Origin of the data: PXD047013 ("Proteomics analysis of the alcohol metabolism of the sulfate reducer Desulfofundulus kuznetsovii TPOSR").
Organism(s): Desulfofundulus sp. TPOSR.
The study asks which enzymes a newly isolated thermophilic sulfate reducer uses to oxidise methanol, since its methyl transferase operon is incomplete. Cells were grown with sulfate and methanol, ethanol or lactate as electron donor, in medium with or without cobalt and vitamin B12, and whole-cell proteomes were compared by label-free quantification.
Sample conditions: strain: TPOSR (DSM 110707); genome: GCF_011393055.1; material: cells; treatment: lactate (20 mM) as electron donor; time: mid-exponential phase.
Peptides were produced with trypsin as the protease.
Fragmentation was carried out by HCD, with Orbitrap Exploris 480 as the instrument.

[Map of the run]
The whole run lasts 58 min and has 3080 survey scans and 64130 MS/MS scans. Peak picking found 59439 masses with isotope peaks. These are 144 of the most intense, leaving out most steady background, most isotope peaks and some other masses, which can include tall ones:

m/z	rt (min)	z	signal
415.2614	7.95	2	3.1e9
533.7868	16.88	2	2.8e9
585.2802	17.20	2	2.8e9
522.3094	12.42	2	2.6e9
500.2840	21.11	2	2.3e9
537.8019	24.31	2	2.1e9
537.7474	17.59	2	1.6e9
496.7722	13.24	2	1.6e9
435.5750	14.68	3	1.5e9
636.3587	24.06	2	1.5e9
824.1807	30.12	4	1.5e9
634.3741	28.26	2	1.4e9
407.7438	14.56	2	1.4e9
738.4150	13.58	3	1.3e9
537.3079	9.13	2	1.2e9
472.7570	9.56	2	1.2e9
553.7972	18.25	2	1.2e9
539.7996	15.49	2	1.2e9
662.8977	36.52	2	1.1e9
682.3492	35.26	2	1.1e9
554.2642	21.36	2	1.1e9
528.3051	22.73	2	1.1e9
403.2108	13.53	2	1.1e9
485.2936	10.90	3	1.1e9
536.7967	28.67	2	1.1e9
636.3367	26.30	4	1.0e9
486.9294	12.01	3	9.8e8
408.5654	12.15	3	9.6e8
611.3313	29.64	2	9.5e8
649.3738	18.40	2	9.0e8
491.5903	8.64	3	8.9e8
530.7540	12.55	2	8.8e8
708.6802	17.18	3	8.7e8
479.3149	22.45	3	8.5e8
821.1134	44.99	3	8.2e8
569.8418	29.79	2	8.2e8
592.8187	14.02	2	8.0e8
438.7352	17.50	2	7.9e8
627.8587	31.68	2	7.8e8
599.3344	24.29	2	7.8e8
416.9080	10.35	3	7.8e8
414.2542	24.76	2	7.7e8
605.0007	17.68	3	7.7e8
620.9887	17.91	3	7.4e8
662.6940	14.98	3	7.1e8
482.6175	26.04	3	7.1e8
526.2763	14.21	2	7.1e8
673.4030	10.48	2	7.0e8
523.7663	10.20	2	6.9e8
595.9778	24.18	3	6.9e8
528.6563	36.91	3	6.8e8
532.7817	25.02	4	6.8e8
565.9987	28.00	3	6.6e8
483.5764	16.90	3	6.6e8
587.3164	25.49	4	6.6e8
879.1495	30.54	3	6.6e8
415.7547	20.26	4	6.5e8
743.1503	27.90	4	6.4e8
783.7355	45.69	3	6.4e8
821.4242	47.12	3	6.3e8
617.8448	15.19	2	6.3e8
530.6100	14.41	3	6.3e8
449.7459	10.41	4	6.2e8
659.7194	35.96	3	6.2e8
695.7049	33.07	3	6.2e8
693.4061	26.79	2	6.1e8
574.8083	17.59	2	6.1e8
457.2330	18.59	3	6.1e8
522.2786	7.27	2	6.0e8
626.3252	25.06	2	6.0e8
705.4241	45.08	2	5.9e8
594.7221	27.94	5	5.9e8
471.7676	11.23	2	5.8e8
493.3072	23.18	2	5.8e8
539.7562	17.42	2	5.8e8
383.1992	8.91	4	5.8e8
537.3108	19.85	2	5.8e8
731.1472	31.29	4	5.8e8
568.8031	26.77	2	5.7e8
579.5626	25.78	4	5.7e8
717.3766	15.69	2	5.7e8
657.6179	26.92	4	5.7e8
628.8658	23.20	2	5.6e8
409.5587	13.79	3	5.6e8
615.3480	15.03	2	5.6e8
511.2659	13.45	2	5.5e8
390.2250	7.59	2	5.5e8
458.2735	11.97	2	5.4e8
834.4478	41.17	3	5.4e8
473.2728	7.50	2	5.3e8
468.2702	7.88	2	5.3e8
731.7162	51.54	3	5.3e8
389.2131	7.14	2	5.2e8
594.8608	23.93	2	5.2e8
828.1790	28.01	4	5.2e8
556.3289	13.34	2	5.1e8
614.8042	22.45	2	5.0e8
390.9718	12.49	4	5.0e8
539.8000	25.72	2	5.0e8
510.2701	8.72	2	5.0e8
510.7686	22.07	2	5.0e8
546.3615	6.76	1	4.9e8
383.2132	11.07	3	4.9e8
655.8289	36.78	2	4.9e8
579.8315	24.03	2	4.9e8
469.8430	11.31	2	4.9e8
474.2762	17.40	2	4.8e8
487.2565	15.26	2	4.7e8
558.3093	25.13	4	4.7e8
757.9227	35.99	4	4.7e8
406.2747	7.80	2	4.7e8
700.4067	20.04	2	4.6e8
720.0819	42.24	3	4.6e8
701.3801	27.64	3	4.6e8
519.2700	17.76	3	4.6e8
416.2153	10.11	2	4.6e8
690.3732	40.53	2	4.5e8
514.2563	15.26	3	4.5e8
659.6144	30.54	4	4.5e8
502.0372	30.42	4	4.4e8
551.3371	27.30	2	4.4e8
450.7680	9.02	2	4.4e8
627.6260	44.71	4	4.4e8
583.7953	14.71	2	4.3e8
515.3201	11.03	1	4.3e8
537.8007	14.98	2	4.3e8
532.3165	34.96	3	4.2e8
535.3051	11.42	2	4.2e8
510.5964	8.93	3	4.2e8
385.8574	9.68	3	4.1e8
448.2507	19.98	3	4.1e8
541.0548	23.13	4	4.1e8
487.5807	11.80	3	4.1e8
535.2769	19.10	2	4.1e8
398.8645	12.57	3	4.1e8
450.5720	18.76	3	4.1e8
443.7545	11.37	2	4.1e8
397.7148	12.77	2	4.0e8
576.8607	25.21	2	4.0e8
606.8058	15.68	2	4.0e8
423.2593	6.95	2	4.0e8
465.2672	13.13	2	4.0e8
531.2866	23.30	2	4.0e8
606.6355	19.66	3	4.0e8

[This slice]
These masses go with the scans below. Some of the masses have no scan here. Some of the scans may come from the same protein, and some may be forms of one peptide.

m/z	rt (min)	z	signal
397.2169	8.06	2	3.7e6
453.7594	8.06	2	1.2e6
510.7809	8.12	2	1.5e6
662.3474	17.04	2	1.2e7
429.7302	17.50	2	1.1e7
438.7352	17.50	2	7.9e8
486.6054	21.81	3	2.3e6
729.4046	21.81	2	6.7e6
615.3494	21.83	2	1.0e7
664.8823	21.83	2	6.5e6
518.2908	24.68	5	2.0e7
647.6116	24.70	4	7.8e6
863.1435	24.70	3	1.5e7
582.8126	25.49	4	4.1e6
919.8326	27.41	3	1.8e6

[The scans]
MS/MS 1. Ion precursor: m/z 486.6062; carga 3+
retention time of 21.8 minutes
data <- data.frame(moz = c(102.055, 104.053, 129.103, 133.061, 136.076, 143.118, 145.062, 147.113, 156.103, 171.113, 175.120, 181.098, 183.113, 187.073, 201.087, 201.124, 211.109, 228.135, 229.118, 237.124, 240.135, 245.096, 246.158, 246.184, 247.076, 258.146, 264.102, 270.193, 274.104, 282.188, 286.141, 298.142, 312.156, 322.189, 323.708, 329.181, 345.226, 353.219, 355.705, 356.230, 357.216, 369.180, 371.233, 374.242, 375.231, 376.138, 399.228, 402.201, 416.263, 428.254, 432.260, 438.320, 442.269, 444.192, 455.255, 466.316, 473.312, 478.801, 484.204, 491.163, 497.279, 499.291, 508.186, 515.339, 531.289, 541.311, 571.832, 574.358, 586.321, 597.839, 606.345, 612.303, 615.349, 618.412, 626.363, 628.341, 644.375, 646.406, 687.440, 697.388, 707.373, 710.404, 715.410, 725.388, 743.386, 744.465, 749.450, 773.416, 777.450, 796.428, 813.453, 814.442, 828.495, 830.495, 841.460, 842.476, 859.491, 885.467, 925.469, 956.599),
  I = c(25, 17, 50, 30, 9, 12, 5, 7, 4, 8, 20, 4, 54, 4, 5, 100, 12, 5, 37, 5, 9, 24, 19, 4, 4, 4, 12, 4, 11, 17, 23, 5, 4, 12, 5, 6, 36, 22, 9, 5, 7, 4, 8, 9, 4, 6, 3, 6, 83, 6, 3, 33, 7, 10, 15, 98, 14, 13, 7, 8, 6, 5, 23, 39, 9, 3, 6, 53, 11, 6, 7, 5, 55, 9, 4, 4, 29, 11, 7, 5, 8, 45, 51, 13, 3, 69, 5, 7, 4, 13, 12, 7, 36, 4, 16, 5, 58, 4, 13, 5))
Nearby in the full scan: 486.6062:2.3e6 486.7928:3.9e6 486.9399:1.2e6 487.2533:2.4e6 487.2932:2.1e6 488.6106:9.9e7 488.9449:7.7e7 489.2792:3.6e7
Best match: EVSGEKLAEVAVAR (99%)
Source protein: Aldehyde:ferredoxin oxidoreductase (SAMN02745219_01163, A0A1M6EA57, Desulfofundulus thermosubterraneus)
Marked peaks:
175.120,y1
246.158,y2
345.226,y3
416.263,y4
515.339,y5
644.375,y6
715.410,y7
828.495,y8
956.599,y9
478.801,y9++
571.832,y11++
615.349,y12++
229.118,b2
743.386,b7
814.442,b8
626.363,y6-H2O
606.345,y12-H2O++
211.109,b2-H2O
298.142,b3-H2O
484.204,b5-H2O
612.303,b6-H2O
725.388,b7-H2O
796.428,b8-H2O
925.469,b9-H2O
102.055,a1
201.124,a2
274.104,SGE internal
353.219,EKL-H2O internal
371.233,EKL internal
399.228,EVAV internal
402.201,SGEK internal
428.254,GEKL internal
442.269,EKLA internal

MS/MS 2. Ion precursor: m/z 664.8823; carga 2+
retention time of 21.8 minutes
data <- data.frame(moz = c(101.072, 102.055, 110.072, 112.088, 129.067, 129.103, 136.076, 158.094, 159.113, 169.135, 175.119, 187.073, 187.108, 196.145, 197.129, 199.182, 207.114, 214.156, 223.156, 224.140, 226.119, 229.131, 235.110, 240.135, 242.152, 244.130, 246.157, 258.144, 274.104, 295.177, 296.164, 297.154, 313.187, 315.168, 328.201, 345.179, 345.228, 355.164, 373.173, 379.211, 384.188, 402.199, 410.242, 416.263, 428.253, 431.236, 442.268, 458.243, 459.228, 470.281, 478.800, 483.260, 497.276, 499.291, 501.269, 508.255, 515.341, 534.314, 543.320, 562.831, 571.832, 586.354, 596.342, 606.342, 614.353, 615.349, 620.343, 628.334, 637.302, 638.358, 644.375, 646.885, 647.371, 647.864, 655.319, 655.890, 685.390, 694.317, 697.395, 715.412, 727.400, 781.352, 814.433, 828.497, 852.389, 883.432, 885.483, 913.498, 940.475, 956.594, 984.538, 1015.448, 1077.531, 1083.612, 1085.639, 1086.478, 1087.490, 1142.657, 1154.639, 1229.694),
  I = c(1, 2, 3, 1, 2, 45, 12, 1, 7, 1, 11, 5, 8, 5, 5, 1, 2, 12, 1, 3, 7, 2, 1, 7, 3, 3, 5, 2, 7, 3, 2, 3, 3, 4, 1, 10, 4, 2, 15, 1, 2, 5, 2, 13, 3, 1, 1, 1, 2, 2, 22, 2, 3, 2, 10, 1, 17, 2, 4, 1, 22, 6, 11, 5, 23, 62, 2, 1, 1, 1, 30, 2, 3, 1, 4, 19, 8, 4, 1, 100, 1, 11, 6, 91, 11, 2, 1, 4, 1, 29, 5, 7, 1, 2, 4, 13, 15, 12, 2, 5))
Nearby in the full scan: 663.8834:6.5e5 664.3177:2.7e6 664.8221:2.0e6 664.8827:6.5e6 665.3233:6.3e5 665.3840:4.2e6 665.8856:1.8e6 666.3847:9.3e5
Relative to scan 1, the neutral mass is about 129.05 Da lighter. The two peak together, so the shorter may have broken off the longer in the ion source. The peaks in common include scan 1's y4, y6, y7, y8, y9, y9++, y11++ and y12++. Shifted by that mass: scan 1's b7 to 614.353 (b6 here), b8 to 685.390 (b7 here).
Best match: VSGEKLAEVAVAR (99%)
Source protein: Aldehyde:ferredoxin oxidoreductase (SAMN02745219_01163, A0A1M6EA57, Desulfofundulus thermosubterraneus)
Marked peaks:
175.119,y1
246.157,y2
345.228,y3
416.263,y4
644.375,y6
715.412,y7
828.497,y8
956.594,y9
478.800,y9++
1085.639,y10
543.320,y10++
1142.657,y11
571.832,y11++
1229.694,y12
615.349,y12++
187.108,b2
244.130,b3
373.173,b4
501.269,b5
614.353,b6
685.390,b7
814.433,b8
913.498,b9
984.538,b10
1083.612,b11
1154.639,b12
158.094,y1-NH3
229.131,y2-NH3
328.201,y3-NH3
534.314,y10-H2O++
562.831,y11-H2O++
606.342,y12-H2O++
226.119,b3-H2O
355.164,b4-H2O
483.260,b5-H2O
596.342,b6-H2O
159.113,a2
345.179,a4
586.354,a6
187.073,GE internal
240.135,EK-H2O internal
242.152,AVA internal
258.144,EK internal
274.104,SGE internal
297.154,GEK-H2O internal
315.168,GEK internal
402.199,SGEK internal
428.253,GEKL internal
442.268,EKLA internal
102.055,imm(E)
112.088,imm(R-NH3)

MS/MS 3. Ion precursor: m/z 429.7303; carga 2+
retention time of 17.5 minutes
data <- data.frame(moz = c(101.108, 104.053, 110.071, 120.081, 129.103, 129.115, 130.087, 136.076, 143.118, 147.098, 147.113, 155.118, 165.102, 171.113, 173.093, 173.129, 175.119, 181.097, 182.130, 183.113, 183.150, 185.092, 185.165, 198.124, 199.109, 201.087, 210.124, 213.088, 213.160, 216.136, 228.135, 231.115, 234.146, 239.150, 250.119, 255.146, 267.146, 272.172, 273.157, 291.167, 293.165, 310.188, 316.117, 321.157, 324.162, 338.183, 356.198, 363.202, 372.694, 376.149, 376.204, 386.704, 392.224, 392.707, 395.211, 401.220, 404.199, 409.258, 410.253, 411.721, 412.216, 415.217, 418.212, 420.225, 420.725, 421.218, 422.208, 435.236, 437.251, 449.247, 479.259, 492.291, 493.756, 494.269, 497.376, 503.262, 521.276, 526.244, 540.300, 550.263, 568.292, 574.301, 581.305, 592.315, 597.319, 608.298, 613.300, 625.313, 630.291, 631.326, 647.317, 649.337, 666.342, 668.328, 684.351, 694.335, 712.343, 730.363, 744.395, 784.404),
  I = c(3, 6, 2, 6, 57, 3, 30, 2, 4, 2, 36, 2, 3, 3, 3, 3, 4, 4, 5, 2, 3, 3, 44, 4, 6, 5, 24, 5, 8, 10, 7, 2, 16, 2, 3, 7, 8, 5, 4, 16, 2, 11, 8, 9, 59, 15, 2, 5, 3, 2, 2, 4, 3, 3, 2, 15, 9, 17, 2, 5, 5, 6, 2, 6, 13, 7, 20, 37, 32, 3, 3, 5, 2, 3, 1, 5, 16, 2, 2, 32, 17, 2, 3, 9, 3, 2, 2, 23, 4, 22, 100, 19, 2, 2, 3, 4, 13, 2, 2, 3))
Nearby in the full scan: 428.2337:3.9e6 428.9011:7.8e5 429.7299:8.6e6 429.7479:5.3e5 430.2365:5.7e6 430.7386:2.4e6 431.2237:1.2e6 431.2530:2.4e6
Best match: no peptide assigned

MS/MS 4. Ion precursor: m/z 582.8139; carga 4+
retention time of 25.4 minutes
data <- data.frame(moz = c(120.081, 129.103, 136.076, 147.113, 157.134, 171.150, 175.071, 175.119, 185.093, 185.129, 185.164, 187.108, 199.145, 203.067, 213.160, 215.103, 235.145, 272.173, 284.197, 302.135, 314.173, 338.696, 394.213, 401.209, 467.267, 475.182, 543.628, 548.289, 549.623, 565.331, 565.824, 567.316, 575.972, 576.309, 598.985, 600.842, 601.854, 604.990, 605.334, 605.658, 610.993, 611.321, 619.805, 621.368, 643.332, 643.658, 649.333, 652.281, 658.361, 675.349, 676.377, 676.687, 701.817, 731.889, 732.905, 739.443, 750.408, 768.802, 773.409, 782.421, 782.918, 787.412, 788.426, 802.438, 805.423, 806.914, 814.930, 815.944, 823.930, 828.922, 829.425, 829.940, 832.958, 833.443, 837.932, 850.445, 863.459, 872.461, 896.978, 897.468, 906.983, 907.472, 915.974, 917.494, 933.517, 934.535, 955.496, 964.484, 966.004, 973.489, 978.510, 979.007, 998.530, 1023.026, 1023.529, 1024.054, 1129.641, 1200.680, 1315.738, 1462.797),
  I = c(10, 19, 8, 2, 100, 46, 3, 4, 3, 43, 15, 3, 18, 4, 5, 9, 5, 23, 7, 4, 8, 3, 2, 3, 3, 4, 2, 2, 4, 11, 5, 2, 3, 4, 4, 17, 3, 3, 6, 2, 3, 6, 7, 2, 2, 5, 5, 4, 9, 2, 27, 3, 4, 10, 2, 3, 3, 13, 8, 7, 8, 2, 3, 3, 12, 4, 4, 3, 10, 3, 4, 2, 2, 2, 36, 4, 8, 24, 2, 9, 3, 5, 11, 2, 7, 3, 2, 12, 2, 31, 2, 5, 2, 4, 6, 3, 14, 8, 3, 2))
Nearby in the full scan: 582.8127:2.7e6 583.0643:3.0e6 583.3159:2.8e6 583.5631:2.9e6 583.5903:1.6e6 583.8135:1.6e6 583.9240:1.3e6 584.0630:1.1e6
Best match: AIVVDSPTT[-18.0106]FDAPVKEPERFK (60%); or AIVVDSPT[-18.0106]TFDAPVKEPERFK (25%)
Source protein: Aldehyde:ferredoxin oxidoreductase (SAMN02745219_01163, A0A1M6EA57, Desulfofundulus thermosubterraneus)
Marked peaks, taking the likeliest candidate:
147.113,y1
676.377,y5
338.696,y5++
805.423,y6
933.517,y7
467.267,y7++
1129.641,y9
565.331,y9++
1200.680,y10
600.842,y10++
658.361,y11++
731.889,y12++
773.409,y13++
823.930,y14++
549.623,y14+++
872.461,y15++
915.974,y16++
610.993,y16+++
973.489,y17++
649.333,y17+++
1023.026,y18++
185.129,b2
284.197,b3
129.103,y1-H2O
787.412,y6-H2O
394.213,y6-H2O++
814.930,y14-H2O++
863.459,y15-H2O++
906.983,y16-H2O++
907.472,y16-NH3++
964.484,y17-H2O++
567.316,b6-H2O
157.134,a2
171.150,VV-CO internal
175.071,DS-CO internal
185.093,SP internal
185.164,IV-CO internal
187.108,VD-CO internal
199.145,VV internal
203.067,DS internal
213.160,IV internal
215.103,VD internal
302.135,VDS internal
314.173,VVD internal
120.081,imm(F)
1023.529,y18++ isotope

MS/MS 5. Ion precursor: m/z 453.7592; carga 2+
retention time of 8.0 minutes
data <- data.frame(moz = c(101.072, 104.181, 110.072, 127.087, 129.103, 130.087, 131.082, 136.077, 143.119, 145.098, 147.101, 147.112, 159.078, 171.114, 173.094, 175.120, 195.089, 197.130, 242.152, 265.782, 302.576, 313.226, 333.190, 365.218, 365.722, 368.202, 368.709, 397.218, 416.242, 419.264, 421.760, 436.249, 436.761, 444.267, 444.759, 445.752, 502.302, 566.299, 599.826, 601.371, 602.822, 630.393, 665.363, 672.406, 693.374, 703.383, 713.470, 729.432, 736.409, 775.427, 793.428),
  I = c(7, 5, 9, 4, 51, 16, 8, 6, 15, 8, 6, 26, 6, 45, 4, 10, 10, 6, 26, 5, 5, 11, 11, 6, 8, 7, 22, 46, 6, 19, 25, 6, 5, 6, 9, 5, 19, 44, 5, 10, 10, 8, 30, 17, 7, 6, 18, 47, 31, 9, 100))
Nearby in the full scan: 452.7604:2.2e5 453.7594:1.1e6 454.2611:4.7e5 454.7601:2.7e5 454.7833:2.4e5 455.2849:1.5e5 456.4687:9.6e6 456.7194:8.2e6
Best match: LGAVM[+15.9949]GSKK (99%)
Source protein: Aldehyde:ferredoxin oxidoreductase (SAMN02745219_01163, A0A1M6EA57, Desulfofundulus thermosubterraneus)
Marked peaks:
147.112,y1
419.264,y4
566.299,y5
665.363,y6
333.190,y6++
736.409,y7
368.709,y7++
793.428,y8
397.218,y8++
171.114,b2
242.152,b3
129.103,y1-H2O
130.087,y1-NH3
502.302,y5-CH4SO
601.371,y6-CH4SO
672.406,y7-CH4SO
729.432,y8-CH4SO
775.427,y8-H2O
365.218,y8-CH4SO++
143.119,a2
421.760,p-CH4SO++
444.759,p-H2O++

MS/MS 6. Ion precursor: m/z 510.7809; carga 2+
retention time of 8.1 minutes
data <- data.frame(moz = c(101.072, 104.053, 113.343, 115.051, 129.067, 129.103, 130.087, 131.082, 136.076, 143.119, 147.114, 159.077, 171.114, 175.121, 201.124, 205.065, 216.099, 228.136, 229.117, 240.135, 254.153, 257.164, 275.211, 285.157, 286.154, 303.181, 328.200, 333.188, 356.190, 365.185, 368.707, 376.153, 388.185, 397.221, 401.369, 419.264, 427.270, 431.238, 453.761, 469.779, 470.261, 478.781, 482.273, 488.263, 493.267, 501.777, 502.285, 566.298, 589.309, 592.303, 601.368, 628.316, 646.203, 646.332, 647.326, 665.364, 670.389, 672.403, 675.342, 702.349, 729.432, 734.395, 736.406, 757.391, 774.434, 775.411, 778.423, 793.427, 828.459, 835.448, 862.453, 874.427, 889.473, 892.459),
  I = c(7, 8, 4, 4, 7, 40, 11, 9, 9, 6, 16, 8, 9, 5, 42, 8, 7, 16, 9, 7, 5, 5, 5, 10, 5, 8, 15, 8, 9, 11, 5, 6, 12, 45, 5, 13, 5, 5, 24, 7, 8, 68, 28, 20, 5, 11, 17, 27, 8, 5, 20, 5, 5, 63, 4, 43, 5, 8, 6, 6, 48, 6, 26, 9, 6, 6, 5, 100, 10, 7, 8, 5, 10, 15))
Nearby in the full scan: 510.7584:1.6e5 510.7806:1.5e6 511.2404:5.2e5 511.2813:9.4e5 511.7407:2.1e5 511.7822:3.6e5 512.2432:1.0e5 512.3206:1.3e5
Relative to scan 5, the neutral mass is about 114.04 Da heavier. The peaks in common include that scan's y4, y5, y6, y6++, y7, y7++, y8 and y8++. Moved by the same mass: that scan's b2 to 285.157 (b4 here), b3 to 356.190 (b5 here).
Best match: GGLGAVM[+15.9949]GSKK (99%)
Source protein: Aldehyde:ferredoxin oxidoreductase (SAMN02745219_01163, A0A1M6EA57, Desulfofundulus thermosubterraneus)
Marked peaks:
147.114,y1
275.211,y2
419.264,y4
566.298,y5
665.364,y6
333.188,y6++
736.406,y7
368.707,y7++
793.427,y8
397.221,y8++
453.761,y9++
482.273,y10++
115.051,b2
228.136,b3
285.157,b4
356.190,b5
129.103,y1-H2O
130.087,y1-NH3
601.368,y6-CH4SO
672.403,y7-CH4SO
729.432,y8-CH4SO
775.411,y8-H2O
257.164,a4
328.200,a5
478.781,p-CH4SO++
501.777,p-H2O++
101.072,GA-CO internal
129.067,GA internal
143.119,GL-CO internal
171.114,GL internal
205.065,M[+15.9949]G internal
104.053,imm(M)
Probable co-eluting peptide: SAGAAAQVM[+15.9949]AK, 2+, precursor 510.76. Ions: b2 159.077, b3 216.099, y3 365.185, y7 734.395, y9 862.453

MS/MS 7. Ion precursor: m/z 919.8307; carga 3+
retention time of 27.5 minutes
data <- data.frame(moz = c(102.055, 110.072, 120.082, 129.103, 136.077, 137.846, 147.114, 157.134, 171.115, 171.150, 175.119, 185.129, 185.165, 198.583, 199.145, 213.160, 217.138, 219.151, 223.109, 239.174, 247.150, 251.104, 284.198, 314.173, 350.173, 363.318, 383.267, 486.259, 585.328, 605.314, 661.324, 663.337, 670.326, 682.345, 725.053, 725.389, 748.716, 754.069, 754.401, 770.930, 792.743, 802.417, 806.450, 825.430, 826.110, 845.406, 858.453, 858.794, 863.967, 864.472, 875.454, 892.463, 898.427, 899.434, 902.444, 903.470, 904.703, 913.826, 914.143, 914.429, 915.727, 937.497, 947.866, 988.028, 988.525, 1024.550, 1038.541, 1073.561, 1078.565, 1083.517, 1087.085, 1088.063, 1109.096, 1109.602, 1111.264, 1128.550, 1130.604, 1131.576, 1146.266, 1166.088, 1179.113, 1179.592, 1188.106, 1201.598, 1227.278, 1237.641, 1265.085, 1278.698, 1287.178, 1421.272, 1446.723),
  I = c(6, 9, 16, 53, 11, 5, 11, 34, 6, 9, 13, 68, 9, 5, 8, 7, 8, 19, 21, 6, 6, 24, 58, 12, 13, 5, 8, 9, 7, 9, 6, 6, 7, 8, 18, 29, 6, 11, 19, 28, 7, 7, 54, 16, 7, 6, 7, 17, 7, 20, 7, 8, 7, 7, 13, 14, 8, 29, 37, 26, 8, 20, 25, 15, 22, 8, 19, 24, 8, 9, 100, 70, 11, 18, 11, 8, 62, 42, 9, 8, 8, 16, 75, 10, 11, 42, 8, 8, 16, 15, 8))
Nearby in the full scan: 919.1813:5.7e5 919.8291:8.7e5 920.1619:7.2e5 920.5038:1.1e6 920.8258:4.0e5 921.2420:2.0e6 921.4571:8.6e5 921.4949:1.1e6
Best match: AIVVDSPTTFDAPVKEPERFK[+42.0106]AAAR (55%); or AIVVDSPTTFDAPVK[+42.0106]EPERFKAAAR (40%)
Source protein: Aldehyde:ferredoxin oxidoreductase (SAMN02745219_01163, A0A1M6EA57, Desulfofundulus thermosubterraneus)
Marked peaks, taking the likeliest candidate:
175.119,y1
770.930,y13++
806.450,y14++
863.967,y15++
937.497,y16++
988.028,y17++
1038.541,y18++
1087.085,y19++
1130.604,y20++
1188.106,y21++
1237.641,y22++
825.430,y22+++
1287.178,y23++
858.453,y23+++
185.129,b2
284.198,b3
383.267,b4
585.328,b6
1078.565,y19-NH3++
1179.113,y21-H2O++
1179.592,y21-NH3++
1128.550,b11-H2O
875.454,b17-H2O++
157.134,a2
913.826,p-H2O+++
914.143,p-NH3+++
171.150,VV-CO internal
185.165,IV-CO internal
199.145,VV internal
213.160,IV internal
314.173,VVD internal
350.173,TTF internal
102.055,imm(E)
120.082,imm(F)
858.794,y23+++ isotope
988.525,y17++ isotope

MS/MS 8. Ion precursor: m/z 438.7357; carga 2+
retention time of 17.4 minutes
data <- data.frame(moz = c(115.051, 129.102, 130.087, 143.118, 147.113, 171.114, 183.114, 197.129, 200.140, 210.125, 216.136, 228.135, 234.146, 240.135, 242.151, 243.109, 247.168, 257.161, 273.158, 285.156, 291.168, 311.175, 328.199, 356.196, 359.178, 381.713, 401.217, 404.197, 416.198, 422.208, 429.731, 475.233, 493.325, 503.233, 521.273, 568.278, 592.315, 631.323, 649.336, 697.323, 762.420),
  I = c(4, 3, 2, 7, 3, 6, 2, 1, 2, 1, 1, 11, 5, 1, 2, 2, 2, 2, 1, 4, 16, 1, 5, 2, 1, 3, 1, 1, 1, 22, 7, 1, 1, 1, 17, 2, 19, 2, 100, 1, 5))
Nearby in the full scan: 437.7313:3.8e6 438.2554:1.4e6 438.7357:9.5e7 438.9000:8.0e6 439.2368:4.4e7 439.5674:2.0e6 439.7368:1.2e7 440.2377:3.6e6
Relative to scan 6, this peptide measures about 144.09 Da lighter. Recurring here: that scan's b2, b3, b4, b5 and y1. Shifted by that mass, divided by the ion's charge: scan 6's y5 to 422.208 (y4 here), y6 to 521.273 (y5 here), y7 to 592.315 (y6 here), y8 to 649.336 (y7 here), y9++ to 381.713 (y8++ here).
Best match: GGLGAVMGSK (99%)
Source protein: Aldehyde:ferredoxin oxidoreductase (SAMN02745219_01163, A0A1M6EA57, Desulfofundulus thermosubterraneus)
Marked peaks:
147.113,y1
234.146,y2
291.168,y3
422.208,y4
521.273,y5
592.315,y6
649.336,y7
762.420,y8
381.713,y8++
115.051,b2
228.135,b3
285.156,b4
356.196,b5
129.102,y1-H2O
130.087,y1-NH3
216.136,y2-H2O
273.158,y3-H2O
404.197,y4-H2O
631.323,y7-H2O
401.217,y9-H2O++
210.125,b3-H2O
200.140,a3
257.161,a4
328.199,a5
429.731,p-H2O++
143.118,GL-CO internal
171.114,GL internal
242.151,LGA internal
359.178,GAVM internal

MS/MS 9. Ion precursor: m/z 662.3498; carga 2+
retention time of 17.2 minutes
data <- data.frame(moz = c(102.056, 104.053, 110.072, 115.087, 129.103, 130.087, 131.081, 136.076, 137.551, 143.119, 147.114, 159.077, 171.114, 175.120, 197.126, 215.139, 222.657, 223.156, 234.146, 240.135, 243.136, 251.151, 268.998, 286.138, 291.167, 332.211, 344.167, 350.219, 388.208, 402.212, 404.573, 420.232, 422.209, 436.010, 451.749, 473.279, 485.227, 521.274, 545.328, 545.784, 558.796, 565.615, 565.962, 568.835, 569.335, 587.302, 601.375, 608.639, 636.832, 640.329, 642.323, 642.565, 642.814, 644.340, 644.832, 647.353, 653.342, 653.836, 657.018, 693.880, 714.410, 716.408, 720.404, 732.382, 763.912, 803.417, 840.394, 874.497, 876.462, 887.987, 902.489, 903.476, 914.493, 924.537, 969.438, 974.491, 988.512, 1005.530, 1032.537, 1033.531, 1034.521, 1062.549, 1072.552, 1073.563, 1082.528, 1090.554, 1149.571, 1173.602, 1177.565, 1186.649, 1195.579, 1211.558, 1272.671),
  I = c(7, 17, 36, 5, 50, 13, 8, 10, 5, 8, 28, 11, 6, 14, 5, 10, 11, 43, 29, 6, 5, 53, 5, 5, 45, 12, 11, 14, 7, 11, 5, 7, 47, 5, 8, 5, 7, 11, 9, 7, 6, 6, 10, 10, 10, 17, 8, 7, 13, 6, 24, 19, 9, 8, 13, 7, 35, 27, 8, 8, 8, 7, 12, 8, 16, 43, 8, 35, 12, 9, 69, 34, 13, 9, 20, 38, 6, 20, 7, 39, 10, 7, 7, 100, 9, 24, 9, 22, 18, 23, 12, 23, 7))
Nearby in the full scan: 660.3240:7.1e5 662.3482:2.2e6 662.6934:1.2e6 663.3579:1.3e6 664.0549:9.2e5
Compared with scan 8, this peptide measures about 447.23 Da heavier. The peaks in common include scan 8's y1, y2, y3, y4 and y5. Moved by the same mass: scan 8's b4 to 732.382 (b8 here), b5 to 803.417 (b9 here).
Best match: YAGRGGLGAVMGSK (99%)
Source protein: Aldehyde:ferredoxin oxidoreductase (SAMN02745219_01163, A0A1M6EA57, Desulfofundulus thermosubterraneus)
Marked peaks:
147.114,y1
234.146,y2
291.167,y3
422.209,y4
521.274,y5
876.462,y10
732.382,b8
803.417,b9
402.212,b9++
902.489,b10
451.749,b10++
1033.531,b11
1090.554,b12
545.784,b12++
1177.565,b13
129.103,y1-H2O
130.087,y1-NH3
1072.552,b12-H2O
874.497,a10
1005.530,a11
1062.549,a12
653.342,p-H2O++
653.836,p-NH3++
104.053,imm(M)
136.076,imm(Y)
Probable co-eluting peptide: KEETIIVGGAGSQDKINAR, 3+, precursor 662.69. Ions: y1 175.120, b6 714.410, y6 716.408, y12 1173.602, y13 1272.671

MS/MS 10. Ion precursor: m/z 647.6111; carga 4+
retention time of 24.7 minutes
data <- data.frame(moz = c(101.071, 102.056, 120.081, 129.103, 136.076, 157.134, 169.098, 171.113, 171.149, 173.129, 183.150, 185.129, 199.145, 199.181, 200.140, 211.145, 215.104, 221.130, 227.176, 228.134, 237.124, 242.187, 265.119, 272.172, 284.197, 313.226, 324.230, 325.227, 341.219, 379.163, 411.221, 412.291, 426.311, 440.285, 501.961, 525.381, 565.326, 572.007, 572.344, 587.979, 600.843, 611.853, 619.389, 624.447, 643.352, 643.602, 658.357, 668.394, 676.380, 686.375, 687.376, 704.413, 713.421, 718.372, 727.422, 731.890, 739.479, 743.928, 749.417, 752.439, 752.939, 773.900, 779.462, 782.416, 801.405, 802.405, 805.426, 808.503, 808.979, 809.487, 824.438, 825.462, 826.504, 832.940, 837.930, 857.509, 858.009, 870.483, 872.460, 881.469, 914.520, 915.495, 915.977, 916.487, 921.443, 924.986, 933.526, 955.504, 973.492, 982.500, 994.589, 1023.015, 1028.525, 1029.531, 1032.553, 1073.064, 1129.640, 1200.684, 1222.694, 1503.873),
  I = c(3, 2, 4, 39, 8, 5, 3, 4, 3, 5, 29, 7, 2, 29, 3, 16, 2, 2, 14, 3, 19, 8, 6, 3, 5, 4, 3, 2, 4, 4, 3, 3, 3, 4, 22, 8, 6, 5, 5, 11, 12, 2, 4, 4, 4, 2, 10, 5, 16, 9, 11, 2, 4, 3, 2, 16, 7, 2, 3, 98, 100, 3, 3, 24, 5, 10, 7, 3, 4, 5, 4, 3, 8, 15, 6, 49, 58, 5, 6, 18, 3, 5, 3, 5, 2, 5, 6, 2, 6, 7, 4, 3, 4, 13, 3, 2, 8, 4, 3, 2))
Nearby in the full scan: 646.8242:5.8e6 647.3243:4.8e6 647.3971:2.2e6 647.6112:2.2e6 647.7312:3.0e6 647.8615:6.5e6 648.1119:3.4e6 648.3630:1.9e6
Best match: IKAIVVDSPTTFDAPVKEPERFK (99%)
Source protein: Aldehyde:ferredoxin oxidoreductase (SAMN02745219_01163, A0A1M6EA57, Desulfofundulus thermosubterraneus)
Marked peaks:
676.380,y5
805.426,y6
933.526,y7
1129.640,y9
565.326,y9++
1200.684,y10
600.843,y10++
658.357,y11++
731.890,y12++
782.416,y13++
832.940,y14++
881.469,y15++
587.979,y15+++
924.986,y16++
982.500,y17++
825.462,y22+++
242.187,b2
313.226,b3
426.311,b4
525.381,b5
624.447,b6
739.479,b7
826.504,b8
129.103,y1-H2O
916.487,y7-NH3
773.900,y13-NH3++
824.438,y14-NH3++
872.460,y15-H2O++
915.977,y16-H2O++
973.492,y17-H2O++
1023.015,y18-H2O++
1073.064,y19-NH3++
808.503,b8-H2O
809.487,b8-NH3
643.352,p-NH3++++
284.197,AIV internal
325.227,PVK internal
102.056,imm(E)
120.081,imm(F)
643.602,p-NH3++++ isotope
Probable co-eluting peptide: ILPIPAIEVSKKELHPR, 3+, precursor 647.40. Ions: b2 227.176, y2 272.172, b3 324.230, y6 779.462, y8 994.589, y10 1222.694, y13 1503.873

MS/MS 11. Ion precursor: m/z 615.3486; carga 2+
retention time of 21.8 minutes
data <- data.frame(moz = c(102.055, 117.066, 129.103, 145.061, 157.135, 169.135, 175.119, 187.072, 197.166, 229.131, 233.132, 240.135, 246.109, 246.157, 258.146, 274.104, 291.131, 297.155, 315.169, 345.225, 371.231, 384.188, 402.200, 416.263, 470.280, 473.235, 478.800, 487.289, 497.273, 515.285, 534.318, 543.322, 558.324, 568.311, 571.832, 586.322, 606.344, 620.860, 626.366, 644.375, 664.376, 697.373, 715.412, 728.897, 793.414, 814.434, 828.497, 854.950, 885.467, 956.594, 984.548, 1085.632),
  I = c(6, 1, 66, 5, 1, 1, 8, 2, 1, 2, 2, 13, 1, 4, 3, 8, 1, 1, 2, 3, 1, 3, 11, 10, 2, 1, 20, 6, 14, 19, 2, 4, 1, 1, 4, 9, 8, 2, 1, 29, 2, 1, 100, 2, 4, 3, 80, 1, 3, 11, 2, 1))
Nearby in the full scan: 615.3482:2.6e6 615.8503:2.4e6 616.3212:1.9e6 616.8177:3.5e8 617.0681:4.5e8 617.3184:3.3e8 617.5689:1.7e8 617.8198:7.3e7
Against scan 2, the neutral mass is about 99.07 Da lighter. The two peak together, so the shorter may have broken off the longer in the ion source. The peaks in common include scan 2's y6, y7, y8, y9, y9++, y10, y10++ and y11++. Shifted by that mass: that scan's b3 to 145.061 (b2 here), b4 to 274.104 (b3 here), b5 to 402.200 (b4 here), b6 to 515.285 (b5 here), b7 to 586.322 (b6 here).
Best match: SGEKLAEVAVAR (99%)
Source protein: Aldehyde:ferredoxin oxidoreductase (SAMN02745219_01163, A0A1M6EA57, Desulfofundulus thermosubterraneus)
Marked peaks:
175.119,y1
246.157,y2
345.225,y3
416.263,y4
644.375,y6
715.412,y7
828.497,y8
956.594,y9
478.800,y9++
1085.632,y10
543.322,y10++
571.832,y11++
145.061,b2
274.104,b3
402.200,b4
515.285,b5
586.322,b6
814.434,b8
885.467,b9
984.548,b10
229.131,y2-NH3
626.366,y6-H2O
534.318,y10-H2O++
384.188,b4-H2O
497.273,b5-H2O
568.311,b6-H2O
117.066,a2
246.109,a3
487.289,a5
558.324,a6
606.344,p-H2O++
187.072,GE internal
240.135,EK-H2O internal
258.146,EK internal
297.155,GEK-H2O internal
315.169,GEK internal
371.231,EKL internal
102.055,imm(E)

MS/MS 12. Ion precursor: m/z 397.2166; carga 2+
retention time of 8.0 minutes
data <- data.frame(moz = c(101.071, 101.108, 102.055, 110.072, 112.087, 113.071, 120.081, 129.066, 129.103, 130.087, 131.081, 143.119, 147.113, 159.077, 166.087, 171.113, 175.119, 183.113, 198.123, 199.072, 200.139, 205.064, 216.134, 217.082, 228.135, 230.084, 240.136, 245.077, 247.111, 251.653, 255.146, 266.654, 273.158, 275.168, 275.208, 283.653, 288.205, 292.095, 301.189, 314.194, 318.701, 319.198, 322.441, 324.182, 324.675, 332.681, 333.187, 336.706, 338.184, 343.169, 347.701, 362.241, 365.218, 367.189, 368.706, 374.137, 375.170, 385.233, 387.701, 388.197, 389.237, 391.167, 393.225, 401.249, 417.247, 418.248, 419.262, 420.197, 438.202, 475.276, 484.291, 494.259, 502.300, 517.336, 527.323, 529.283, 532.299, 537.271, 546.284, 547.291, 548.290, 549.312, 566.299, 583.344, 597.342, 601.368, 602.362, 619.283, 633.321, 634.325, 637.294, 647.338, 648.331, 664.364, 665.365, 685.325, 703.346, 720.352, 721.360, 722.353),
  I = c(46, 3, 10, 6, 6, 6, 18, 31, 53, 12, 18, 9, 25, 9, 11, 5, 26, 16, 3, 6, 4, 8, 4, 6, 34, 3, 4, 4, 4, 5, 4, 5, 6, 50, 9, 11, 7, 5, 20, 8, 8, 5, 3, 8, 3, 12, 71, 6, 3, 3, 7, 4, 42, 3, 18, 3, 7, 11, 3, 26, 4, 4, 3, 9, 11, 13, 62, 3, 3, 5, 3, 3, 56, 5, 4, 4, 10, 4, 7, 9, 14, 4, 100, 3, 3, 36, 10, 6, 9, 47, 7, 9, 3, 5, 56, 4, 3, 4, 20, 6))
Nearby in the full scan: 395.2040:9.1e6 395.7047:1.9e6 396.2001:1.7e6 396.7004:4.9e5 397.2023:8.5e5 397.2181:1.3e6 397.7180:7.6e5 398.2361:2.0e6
Compared with scan 5, the neutral mass is about 113.09 Da lighter. The two peak together, so the shorter may have broken off the longer in the ion source. The peaks in common include scan 5's y1, y4, y5, y6, y6++ and y7++. Moved by the same mass: that scan's b3 to 129.066 (b2 here).
Best match: GAVM[+15.9949]GSKK (99%)
Source protein: Aldehyde:ferredoxin oxidoreductase (SAMN02745219_01163, A0A1M6EA57, Desulfofundulus thermosubterraneus)
Marked peaks:
147.113,y1
275.208,y2
362.241,y3
419.262,y4
566.299,y5
283.653,y5++
665.365,y6
333.187,y6++
368.706,y7++
129.066,b2
228.135,b3
375.170,b4
129.103,y1-H2O
130.087,y1-NH3
401.249,y4-H2O
502.300,y5-CH4SO
548.290,y5-H2O
251.653,y5-CH4SO++
601.368,y6-CH4SO
301.189,y6-CH4SO++
324.182,y6-H2O++
324.675,y6-NH3++
336.706,y7-CH4SO++
101.071,a2
200.139,a3
365.218,p-CH4SO++
255.146,GSK-H2O internal
273.158,GSK internal
292.095,M[+15.9949]GS internal
391.167,VM[+15.9949]GS internal
101.108,imm(K)

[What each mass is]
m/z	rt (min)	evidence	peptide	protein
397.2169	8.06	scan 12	GAVM[+15.9949]GSKK	Aldehyde:ferredoxin oxidoreductase (A0A1M6EA57)
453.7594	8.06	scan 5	LGAVM[+15.9949]GSKK	Aldehyde:ferredoxin oxidoreductase (A0A1M6EA57)
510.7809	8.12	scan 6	GGLGAVM[+15.9949]GSKK	Aldehyde:ferredoxin oxidoreductase (A0A1M6EA57)
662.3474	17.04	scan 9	YAGRGGLGAVMGSK	Aldehyde:ferredoxin oxidoreductase (A0A1M6EA57)
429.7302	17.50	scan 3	unlabelled	-
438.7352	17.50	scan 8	GGLGAVMGSK	Aldehyde:ferredoxin oxidoreductase (A0A1M6EA57)
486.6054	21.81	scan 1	EVSGEKLAEVAVAR	Aldehyde:ferredoxin oxidoreductase (A0A1M6EA57)
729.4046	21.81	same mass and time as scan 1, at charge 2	EVSGEKLAEVAVAR	Aldehyde:ferredoxin oxidoreductase (A0A1M6EA57)
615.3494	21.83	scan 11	SGEKLAEVAVAR	Aldehyde:ferredoxin oxidoreductase (A0A1M6EA57)
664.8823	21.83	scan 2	VSGEKLAEVAVAR	Aldehyde:ferredoxin oxidoreductase (A0A1M6EA57)
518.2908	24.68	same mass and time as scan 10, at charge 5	IKAIVVDSPTTFDAPVKEPERFK	Aldehyde:ferredoxin oxidoreductase (A0A1M6EA57)
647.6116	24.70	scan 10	IKAIVVDSPTTFDAPVKEPERFK	Aldehyde:ferredoxin oxidoreductase (A0A1M6EA57)
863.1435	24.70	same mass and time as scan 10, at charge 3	IKAIVVDSPTTFDAPVKEPERFK	Aldehyde:ferredoxin oxidoreductase (A0A1M6EA57)
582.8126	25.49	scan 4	AIVVDSPTT[-18.0106]FDAPVKEPERFK (site uncertain)	Aldehyde:ferredoxin oxidoreductase (A0A1M6EA57)
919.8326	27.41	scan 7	AIVVDSPTTFDAPVKEPERFK[+42.0106]AAAR (site uncertain)	Aldehyde:ferredoxin oxidoreductase (A0A1M6EA57)

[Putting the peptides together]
- Scans 1, 2, 4, 5, 6, 7, 8, 9, 10, 11 and 12: 11 peptides of Aldehyde:ferredoxin oxidoreductase (SAMN02745219_01163, A0A1M6EA57, Desulfofundulus thermosubterraneus). These scans cover residues 184-225 and 274-287 of its 576 residues.